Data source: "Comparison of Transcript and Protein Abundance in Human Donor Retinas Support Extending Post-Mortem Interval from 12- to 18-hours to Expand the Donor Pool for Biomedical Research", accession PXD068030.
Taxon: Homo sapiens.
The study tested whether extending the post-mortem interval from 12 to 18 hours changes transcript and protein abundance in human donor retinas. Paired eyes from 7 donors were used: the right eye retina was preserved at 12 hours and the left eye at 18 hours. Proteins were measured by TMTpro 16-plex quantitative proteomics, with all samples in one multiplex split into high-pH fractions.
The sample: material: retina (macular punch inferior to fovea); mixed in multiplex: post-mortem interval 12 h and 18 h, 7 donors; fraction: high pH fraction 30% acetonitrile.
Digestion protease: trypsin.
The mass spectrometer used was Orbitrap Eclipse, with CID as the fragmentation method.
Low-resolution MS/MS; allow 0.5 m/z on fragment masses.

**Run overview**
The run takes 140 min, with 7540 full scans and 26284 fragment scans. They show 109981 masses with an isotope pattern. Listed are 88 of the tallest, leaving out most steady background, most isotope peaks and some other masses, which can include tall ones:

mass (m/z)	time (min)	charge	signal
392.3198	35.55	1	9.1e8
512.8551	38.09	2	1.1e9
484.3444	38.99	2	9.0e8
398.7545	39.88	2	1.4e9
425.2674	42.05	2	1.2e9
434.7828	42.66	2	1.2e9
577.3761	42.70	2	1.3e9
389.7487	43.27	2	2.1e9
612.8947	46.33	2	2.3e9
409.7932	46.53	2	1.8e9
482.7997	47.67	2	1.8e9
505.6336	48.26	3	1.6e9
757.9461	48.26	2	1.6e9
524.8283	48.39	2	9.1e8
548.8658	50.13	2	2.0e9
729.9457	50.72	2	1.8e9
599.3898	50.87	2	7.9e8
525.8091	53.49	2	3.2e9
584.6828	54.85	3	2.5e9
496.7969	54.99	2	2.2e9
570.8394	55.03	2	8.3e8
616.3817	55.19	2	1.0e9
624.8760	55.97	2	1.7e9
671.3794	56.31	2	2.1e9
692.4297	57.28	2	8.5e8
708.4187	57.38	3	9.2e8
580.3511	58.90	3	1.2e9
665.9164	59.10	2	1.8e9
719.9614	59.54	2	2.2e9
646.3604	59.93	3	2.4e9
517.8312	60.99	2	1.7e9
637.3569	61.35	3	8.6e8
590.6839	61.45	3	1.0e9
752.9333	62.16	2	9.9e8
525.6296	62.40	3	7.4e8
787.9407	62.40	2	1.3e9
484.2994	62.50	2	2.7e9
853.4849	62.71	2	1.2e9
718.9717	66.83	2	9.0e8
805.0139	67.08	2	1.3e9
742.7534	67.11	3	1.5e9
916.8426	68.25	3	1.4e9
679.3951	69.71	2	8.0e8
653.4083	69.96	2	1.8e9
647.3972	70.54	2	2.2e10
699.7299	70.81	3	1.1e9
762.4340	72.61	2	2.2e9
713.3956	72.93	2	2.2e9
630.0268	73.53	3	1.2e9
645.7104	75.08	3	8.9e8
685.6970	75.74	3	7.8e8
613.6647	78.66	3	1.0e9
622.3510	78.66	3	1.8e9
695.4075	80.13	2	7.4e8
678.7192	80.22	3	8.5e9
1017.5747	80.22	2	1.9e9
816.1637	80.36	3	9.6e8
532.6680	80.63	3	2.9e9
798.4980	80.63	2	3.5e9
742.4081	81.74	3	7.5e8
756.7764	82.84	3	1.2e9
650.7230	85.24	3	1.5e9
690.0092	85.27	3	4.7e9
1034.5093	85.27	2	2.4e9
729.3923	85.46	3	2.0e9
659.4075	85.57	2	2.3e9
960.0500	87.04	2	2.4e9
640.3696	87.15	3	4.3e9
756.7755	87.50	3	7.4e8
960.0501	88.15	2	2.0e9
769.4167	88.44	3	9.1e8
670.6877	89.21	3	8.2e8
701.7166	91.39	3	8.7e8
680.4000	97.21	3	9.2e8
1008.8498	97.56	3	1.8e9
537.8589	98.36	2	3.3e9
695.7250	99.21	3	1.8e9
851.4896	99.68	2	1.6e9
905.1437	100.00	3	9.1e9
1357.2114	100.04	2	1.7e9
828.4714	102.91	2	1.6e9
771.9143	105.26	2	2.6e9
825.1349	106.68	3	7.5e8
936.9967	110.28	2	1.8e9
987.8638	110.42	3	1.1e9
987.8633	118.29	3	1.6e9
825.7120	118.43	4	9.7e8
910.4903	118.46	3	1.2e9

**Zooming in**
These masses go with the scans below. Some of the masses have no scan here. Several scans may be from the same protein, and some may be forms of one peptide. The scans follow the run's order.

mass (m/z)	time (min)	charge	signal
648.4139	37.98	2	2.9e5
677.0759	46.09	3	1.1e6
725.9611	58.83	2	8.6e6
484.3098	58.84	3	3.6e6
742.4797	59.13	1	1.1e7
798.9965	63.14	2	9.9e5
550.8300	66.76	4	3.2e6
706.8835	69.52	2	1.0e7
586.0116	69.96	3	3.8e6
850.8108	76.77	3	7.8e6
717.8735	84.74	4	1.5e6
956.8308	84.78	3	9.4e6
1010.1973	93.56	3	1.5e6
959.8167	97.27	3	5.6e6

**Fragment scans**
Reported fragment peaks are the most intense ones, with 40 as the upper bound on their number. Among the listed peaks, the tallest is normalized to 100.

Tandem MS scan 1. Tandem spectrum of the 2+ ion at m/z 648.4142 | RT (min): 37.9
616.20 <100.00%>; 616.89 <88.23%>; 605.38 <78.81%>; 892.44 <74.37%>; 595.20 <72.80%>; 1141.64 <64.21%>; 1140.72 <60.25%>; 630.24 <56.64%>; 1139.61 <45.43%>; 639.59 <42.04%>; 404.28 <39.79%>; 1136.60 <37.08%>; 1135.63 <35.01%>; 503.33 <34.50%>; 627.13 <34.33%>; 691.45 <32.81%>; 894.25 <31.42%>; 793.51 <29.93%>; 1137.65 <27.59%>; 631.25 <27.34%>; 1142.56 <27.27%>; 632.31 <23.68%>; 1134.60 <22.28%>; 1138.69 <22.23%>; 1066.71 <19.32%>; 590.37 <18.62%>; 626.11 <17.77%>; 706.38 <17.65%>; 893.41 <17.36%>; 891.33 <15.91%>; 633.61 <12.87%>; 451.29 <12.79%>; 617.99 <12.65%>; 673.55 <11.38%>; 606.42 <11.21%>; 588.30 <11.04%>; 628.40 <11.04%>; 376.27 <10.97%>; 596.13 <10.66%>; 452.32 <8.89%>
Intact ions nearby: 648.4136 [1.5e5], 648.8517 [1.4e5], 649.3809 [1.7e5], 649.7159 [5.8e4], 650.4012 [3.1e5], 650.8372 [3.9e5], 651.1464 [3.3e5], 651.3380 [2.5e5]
Peak labels:
| m/z | ion |
|---|---|
| 451.29 | y1 +K(+304.21) |
| 605.38 | y3 +PG |
| 706.38 | y4 +T |
| 793.51 | y5 +S |
| 892.44 | y6 +V |
| 404.28 | b1 +(+304.21)-V |
| 503.33 | b2 +V |
| 590.37 | b3 +S |
| 691.45 | b4 +T |
| 588.30 | y3-NH3 |
| 376.27 | a1 |
| 639.59 | precursor-H2O++ |
| 606.42 | y3 isotope |
| 893.41 | y6 isotope |
Best hit: (+304.21)-VVSTPGK(+304.21), secure
From: G protein-regulated inducer of neurite outgrowth 1 (GPRIN1, Q7Z2K8)

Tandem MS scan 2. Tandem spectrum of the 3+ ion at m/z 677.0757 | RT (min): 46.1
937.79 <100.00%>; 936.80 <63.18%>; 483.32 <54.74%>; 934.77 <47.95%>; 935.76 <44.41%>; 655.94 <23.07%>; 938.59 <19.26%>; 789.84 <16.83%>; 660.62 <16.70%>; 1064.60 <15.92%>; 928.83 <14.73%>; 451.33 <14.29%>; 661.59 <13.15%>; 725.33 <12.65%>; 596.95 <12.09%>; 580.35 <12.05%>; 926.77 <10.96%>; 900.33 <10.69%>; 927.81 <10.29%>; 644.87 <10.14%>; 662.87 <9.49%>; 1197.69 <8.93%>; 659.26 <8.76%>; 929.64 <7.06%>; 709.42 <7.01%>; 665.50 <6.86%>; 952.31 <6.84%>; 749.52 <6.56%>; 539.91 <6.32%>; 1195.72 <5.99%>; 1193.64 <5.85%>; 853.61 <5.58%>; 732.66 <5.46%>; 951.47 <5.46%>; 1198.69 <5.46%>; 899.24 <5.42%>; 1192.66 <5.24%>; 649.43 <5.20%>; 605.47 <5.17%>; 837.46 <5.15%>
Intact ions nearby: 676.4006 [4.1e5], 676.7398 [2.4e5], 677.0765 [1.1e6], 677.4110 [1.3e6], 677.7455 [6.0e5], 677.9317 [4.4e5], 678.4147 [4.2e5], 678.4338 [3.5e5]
Peak labels:
| m/z | ion |
|---|---|
| 451.33 | y1 +K(+304.21) |
| 580.35 | y2 +E |
| 709.42 | y3 +E |
| 837.46 | y4 +Q |
| 951.47 | y5 +N |
| 1064.60 | y6 +L |
| 483.32 | b3++ +(+304.21)-K(+304.21)LD |
| 539.91 | b4++ +L |
| 1192.66 | b5 +N |
| 596.95 | b5++ |
| 725.33 | b7++ +QE |
| 789.84 | b8++ +E |
| 937.79 | a3 |
Best hit: (+304.21)-K(+304.21)LDLNQEEK(+304.21), secure
From: DNA repair protein XRCC1 (XRCC1, P18887)

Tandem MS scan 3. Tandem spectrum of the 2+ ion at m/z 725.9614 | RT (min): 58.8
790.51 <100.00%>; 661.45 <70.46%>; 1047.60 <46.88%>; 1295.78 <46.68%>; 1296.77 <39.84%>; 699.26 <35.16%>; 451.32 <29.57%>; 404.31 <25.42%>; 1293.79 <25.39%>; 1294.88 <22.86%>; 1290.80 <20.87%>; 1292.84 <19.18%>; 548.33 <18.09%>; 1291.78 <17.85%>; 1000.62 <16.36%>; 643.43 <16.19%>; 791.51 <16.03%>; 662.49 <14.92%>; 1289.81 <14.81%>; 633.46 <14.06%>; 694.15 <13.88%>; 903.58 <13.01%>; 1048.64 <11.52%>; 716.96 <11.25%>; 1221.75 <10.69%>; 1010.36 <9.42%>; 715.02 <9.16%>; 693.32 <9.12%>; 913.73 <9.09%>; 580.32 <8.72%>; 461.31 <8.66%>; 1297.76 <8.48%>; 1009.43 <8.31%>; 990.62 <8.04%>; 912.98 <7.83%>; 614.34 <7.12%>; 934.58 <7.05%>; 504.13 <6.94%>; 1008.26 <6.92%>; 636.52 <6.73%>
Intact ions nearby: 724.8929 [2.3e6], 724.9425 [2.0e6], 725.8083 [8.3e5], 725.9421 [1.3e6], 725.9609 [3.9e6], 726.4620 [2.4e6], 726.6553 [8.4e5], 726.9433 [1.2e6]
Peak labels:
| m/z | ion |
|---|---|
| 451.32 | y1 +K(+304.21) |
| 580.32 | y2 +E |
| 693.32 | y3 +L |
| 790.51 | y4 +P |
| 903.58 | y5 +L |
| 990.62 | y6 +S |
| 1047.60 | y7 +G |
| 404.31 | b1 +(+304.21)-V |
| 461.31 | b2 +G |
| 548.33 | b3 +S |
| 661.45 | b4 +L |
| 1000.62 | b7 +PLE |
| 643.43 | b4-H2O |
| 633.46 | a4 |
| 716.96 | precursor-H2O++ |
| 662.49 | b4 isotope |
| 791.51 | y4 isotope |
| 1048.64 | y7 isotope |
Best hit: (+304.21)-VGSLPLEK(+304.21), secure
From: G protein-regulated inducer of neurite outgrowth 1 (GPRIN1, Q7Z2K8)

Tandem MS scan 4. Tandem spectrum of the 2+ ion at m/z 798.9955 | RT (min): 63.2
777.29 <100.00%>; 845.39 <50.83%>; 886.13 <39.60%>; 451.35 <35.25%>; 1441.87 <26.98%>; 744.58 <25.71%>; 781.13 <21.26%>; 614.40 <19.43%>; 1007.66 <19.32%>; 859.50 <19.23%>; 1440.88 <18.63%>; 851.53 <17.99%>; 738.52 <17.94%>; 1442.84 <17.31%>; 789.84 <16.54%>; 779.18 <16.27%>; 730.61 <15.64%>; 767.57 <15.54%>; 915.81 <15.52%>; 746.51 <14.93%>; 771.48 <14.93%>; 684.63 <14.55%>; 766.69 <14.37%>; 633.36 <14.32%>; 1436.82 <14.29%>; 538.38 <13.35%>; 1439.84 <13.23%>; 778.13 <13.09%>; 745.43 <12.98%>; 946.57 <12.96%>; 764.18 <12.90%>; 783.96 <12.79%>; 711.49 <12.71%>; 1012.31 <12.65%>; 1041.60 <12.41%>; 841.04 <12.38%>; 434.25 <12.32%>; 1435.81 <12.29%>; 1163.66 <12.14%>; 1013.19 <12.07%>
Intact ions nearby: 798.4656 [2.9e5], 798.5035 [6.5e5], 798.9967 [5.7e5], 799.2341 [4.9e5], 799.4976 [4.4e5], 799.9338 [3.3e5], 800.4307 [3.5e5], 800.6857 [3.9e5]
Peak labels:
| m/z | ion |
|---|---|
| 451.35 | y1 +K(+304.21) |
| 538.38 | y2 +S |
| 738.52 | y4 +SL |
| 851.53 | y5 +L |
| 1163.66 | y8 +AQL |
| 434.25 | b1 +(+304.21)-E |
| 633.36 | b3 +AQ |
| 746.51 | b4 +L |
| 859.50 | b5 +L |
| 946.57 | b6 +S |
| 1041.60 | b7-H2O |
| 789.84 | precursor-H2O++ |
Best hit: (+304.21)-EAQLLSLSK(+304.21), secure
From: TATA element modulatory factor (TMF1, P82094)

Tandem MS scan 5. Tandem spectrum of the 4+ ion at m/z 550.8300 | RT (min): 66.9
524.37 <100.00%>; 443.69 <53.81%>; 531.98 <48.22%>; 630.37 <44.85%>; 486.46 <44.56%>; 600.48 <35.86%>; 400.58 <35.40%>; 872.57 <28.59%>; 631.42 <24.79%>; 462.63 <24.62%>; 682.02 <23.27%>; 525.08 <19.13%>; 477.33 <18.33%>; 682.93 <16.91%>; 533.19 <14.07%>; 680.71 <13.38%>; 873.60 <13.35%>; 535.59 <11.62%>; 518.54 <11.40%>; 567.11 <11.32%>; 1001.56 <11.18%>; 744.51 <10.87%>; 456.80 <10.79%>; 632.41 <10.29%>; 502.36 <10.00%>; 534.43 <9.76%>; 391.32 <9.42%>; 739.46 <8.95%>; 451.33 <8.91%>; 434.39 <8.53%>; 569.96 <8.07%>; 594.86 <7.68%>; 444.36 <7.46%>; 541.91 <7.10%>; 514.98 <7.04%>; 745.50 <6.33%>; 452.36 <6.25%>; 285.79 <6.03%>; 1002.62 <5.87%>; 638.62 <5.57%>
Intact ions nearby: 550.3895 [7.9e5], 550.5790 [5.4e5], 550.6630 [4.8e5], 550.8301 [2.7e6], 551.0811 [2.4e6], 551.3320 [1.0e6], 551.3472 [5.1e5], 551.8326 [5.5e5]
Peak labels:
| m/z | ion |
|---|---|
| 502.36 | y4 |
| 631.42 | y5 +E |
| 744.51 | y6 +L |
| 872.57 | y8 +GA |
| 1001.56 | y9 +E |
| 569.96 | y10++ +H |
| 630.37 | b3 +(+304.21)-PLD |
| 531.98 | b4++ +K(+304.21) |
| 486.46 | b8+++ |
| 567.11 | b10+++ +LE |
| 638.62 | b12+++ +TL |
| 524.37 | y11+++ or b9+++ |
| 600.48 | b5++ or y13+++ |
| 632.41 | y5 isotope |
| 745.50 | y6 isotope |
| 873.60 | y8 isotope |
| 1002.62 | y9 isotope |
Best hit: (+304.21)-PLDK(+304.21)HEGALETLLR, secure
From: Programmed cell death 6-interacting protein (PDCD6IP, Q8WUM4)

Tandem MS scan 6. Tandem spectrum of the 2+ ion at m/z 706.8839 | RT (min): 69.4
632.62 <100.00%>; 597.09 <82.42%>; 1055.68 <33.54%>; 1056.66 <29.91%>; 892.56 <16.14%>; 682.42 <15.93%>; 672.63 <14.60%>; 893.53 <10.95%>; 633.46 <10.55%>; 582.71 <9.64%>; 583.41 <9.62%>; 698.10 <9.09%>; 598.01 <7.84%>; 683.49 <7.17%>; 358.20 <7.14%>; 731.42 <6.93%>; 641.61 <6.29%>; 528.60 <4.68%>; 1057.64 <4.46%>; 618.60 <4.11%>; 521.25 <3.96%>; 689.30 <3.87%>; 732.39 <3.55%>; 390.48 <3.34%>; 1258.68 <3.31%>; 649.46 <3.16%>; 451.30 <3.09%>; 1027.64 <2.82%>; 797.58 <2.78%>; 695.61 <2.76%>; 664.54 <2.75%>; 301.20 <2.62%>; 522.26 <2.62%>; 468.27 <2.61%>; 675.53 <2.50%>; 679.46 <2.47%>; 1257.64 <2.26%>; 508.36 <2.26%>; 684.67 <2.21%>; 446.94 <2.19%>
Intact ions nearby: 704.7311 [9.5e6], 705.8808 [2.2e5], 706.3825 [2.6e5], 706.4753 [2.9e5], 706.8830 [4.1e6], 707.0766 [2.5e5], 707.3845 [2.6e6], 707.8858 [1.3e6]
Peak labels:
| m/z | ion |
|---|---|
| 358.20 | y3 +HAM |
| 521.25 | y4 +Y |
| 731.42 | y6 +PL |
| 468.27 | b1 +(+304.21)-Y |
| 682.42 | b3 +TL |
| 892.56 | b5 +PL |
| 1055.68 | b6 +Y |
| 597.09 | b7++ +H |
| 632.62 | b8++ +A |
| 664.54 | b3-H2O |
| 1027.64 | a6 |
| 698.10 | precursor-H2O++ |
| 683.49 | b3 isotope |
| 732.39 | y6 isotope |
| 893.53 | b5 isotope |
Best hit: (+304.21)-YTLPLYHAM, secure
From: Aminopeptidase B (RNPEP, Q9H4A4)

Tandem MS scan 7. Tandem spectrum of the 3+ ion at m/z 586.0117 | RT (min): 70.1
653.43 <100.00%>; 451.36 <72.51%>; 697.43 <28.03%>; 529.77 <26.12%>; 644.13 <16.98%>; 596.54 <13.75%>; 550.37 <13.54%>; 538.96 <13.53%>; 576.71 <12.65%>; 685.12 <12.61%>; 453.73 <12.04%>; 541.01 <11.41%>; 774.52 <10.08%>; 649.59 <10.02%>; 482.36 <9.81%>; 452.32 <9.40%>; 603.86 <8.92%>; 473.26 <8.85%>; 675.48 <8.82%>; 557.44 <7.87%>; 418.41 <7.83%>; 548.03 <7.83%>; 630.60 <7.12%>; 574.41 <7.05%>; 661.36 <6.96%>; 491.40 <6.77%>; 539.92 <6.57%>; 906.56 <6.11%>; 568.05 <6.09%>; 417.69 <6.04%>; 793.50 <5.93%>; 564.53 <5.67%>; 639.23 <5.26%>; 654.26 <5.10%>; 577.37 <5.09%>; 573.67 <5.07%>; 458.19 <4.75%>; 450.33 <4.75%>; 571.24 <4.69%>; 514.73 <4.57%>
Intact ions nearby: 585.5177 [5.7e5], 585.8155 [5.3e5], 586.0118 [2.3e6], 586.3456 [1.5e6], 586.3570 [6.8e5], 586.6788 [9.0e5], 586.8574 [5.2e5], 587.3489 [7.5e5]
Peak labels:
| m/z | ion |
|---|---|
| 451.36 | y1 +K(+304.21) |
| 550.37 | y2 +V |
| 538.96 | y7++ |
| 596.54 | y8++ +D |
| 418.41 | b1 +(+304.21)-I |
| 906.56 | b5 |
| 453.73 | b5++ |
| 603.86 | b8++ +GDQ |
| 653.43 | b9++ +V |
| 473.26 | b6-H2O++ or y6-H2O++ |
| 482.36 | y6++ or b6++ |
| 452.32 | y1 isotope |
Best hit: (+304.21)-IM(+15.99)DLLGDQVK(+304.21), secure
From: Amine oxidase [flavin-containing] A (MAOA, P21397)

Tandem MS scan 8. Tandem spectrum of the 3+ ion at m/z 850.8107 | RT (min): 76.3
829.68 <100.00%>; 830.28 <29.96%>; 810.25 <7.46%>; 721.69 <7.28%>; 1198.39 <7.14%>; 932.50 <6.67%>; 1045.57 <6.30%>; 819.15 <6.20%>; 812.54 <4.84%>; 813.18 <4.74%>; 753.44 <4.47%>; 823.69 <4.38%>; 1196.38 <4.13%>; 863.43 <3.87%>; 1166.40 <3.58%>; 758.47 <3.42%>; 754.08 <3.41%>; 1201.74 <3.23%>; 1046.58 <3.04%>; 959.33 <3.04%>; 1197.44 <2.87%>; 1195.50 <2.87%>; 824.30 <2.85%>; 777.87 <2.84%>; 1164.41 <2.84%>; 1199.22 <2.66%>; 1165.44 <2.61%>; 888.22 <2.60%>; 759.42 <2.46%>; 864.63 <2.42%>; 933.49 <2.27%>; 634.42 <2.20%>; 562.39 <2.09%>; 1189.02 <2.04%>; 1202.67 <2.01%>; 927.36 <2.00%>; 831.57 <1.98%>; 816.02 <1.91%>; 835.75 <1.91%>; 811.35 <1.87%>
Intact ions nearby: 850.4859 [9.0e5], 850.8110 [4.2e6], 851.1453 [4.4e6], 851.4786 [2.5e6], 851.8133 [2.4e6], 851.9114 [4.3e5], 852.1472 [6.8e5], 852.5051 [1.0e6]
Peak labels: none
Best hit: unknown

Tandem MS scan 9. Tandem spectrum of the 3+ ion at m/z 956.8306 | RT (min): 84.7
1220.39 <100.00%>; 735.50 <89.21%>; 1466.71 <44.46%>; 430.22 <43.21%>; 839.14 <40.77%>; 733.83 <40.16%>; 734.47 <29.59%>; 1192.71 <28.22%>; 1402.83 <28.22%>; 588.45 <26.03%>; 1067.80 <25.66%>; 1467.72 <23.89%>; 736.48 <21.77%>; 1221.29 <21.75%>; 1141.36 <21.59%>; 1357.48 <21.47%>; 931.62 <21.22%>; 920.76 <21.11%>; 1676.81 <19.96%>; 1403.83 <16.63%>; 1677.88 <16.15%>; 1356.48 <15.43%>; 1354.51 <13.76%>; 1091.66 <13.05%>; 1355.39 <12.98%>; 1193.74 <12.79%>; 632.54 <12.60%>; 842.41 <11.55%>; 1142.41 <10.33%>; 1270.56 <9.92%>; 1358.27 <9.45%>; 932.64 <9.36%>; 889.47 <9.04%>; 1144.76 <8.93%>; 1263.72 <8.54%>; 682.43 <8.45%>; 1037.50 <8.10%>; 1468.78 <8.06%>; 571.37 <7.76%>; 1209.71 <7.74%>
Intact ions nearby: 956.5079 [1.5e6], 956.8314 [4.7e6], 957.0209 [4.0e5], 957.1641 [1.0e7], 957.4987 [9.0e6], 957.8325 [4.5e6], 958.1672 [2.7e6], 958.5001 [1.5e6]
Peak labels:
| m/z | ion |
|---|---|
| 430.22 | y4 |
| 682.43 | y6 +HD |
| 842.41 | y7 +C(+57.02) |
| 1270.56 | y11 |
| 1466.71 | y13 +PV |
| 733.83 | y13++ |
| 1676.81 | y15 +PL |
| 839.14 | y15++ |
| 889.47 | y16++ +T |
| 1067.80 | y19++ +PVC(+57.02) |
| 1141.36 | y20++ +F |
| 588.45 | b3 +(+304.21)-GLL |
| 735.50 | b4 +F |
| 931.62 | b6 +PV |
| 1091.66 | b7 +C(+57.02) |
| 1192.71 | b8 +T |
| 1402.83 | b10 +PL |
| 1220.39 | b19++ |
| 736.48 | b4 isotope |
| 932.64 | b6 isotope |
| 1193.74 | b8 isotope |
| 1403.83 | b10 isotope |
| 1467.72 | y13 isotope |
| 1677.88 | y15 isotope |
Best hit: (+304.21)-GLLFPVC(+57.02)TPLPVEGELC(+57.02)HDPASR, secure
From: Dickkopf-related protein 3 (DKK3, Q9UBP4)

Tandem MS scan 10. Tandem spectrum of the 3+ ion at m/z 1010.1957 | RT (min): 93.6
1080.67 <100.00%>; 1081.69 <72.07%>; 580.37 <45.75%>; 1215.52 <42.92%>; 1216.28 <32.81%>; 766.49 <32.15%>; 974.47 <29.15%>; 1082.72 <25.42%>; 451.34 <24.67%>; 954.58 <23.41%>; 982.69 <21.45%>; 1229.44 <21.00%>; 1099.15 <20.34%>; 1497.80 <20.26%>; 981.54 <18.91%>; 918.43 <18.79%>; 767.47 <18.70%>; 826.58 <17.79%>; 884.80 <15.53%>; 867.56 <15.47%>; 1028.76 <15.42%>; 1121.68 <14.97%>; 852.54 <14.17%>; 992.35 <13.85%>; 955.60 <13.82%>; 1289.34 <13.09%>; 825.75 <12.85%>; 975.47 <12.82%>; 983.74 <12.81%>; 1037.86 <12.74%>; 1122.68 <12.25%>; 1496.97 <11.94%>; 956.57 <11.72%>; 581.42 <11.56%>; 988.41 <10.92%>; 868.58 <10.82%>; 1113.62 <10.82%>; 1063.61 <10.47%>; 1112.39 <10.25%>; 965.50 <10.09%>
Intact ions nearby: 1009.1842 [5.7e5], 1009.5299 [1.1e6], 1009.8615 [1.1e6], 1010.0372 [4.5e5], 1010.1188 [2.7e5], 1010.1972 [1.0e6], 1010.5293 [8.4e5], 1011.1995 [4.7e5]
Peak labels:
| m/z | ion |
|---|---|
| 451.34 | y1 +K(+304.21) |
| 580.37 | y2 +E |
| 766.49 | y3 +W |
| 867.56 | y4 +T |
| 954.58 | y5 +S |
| 974.47 | y15++ |
| 852.54 | b5 |
| 981.54 | b6 +E |
| 1496.97 | b11 |
| 884.80 | b14++ +TAV |
| 1215.52 | b20-H2O++ |
| 1080.67 | b7 or b18++ |
| 581.42 | y2 isotope |
| 767.47 | y3 isotope |
| 868.58 | y4 isotope |
| 955.60 | y5 isotope |
Best hit: (+304.21)-YSALIEVPDGFTAVM(+15.99)SASTWEK(+304.21) isolated at M+2, probable
From: Aminopeptidase B (RNPEP, Q9H4A4)

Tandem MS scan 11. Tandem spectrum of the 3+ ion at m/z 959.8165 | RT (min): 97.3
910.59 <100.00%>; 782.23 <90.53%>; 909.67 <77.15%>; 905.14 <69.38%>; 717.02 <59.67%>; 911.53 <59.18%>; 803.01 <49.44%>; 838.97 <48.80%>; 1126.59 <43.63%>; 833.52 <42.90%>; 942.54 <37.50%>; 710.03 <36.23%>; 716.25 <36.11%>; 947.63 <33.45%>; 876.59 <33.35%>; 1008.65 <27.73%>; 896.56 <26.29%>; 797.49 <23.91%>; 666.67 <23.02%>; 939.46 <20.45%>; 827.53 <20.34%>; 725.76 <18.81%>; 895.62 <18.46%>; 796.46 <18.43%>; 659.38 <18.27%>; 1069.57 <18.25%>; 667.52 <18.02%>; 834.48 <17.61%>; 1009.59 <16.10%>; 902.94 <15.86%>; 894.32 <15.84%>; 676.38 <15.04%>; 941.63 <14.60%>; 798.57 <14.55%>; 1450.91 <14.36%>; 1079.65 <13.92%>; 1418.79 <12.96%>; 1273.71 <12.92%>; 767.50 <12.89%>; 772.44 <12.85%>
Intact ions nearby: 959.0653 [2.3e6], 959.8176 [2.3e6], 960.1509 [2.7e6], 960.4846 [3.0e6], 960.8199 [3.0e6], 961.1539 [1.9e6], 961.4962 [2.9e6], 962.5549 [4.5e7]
Peak labels:
| m/z | ion |
|---|---|
| 659.38 | y6 |
| 1069.57 | y10 |
| 1126.59 | y11 +G |
| 1273.71 | y12 +F |
| 1079.65 | y20++ |
| 833.52 | b5 |
| 947.63 | b6 +N |
| 1418.79 | b10 |
| 767.50 | b11++ +D |
| 803.01 | b12++ +A |
| 876.59 | b13++ +F |
| 905.14 | b14++ +G |
| 939.46 | y9-NH3 |
| 834.48 | b5 isotope |
Best hit: (+304.21)-GMQVINPMGWDAFGLPAENAAVER, probable
From: Leucine--tRNA ligase, mitochondrial (LARS2, Q15031)

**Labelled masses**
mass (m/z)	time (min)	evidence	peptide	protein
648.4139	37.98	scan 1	(+304.21)-VVSTPGK(+304.21)	GPRIN1
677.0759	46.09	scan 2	(+304.21)-K(+304.21)LDLNQEEK(+304.21)	XRCC1
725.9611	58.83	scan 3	(+304.21)-VGSLPLEK(+304.21)	GPRIN1
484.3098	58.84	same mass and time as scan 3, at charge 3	(+304.21)-VGSLPLEK(+304.21)	GPRIN1
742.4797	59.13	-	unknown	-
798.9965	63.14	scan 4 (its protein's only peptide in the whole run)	(+304.21)-EAQLLSLSK(+304.21)	TMF1 (rests on one peptide)
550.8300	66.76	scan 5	(+304.21)-PLDK(+304.21)HEGALETLLR	PDCD6IP
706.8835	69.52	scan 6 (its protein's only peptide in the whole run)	(+304.21)-YTLPLYHAM	RNPEP (rests on one peptide)
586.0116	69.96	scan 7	(+304.21)-IM(+15.99)DLLGDQVK(+304.21)	MAOA
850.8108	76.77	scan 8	unknown	-
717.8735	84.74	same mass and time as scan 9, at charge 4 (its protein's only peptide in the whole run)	(+304.21)-GLLFPVC(+57.02)TPLPVEGELC(+57.02)HDPASR	DKK3 (rests on one peptide)
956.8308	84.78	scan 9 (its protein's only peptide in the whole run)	(+304.21)-GLLFPVC(+57.02)TPLPVEGELC(+57.02)HDPASR	DKK3 (rests on one peptide)
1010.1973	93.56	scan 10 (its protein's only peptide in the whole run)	(+304.21)-YSALIEVPDGFTAVM(+15.99)SASTWEK(+304.21) isolated at M+2	RNPEP (rests on one peptide)
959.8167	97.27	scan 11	(+304.21)-GMQVINPMGWDAFGLPAENAAVER	LARS2

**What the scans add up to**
- Scans 1 and 3: 2 peptides of G protein-regulated inducer of neurite outgrowth 1 (GPRIN1, Q7Z2K8). These scans cover residues 575-581 and 606-613 of its 1008 residues.
- Scans 6 and 10: 2 peptides of Aminopeptidase B (RNPEP, Q9H4A4). These scans cover residues 191-212 and 603-611 of its 650 residues.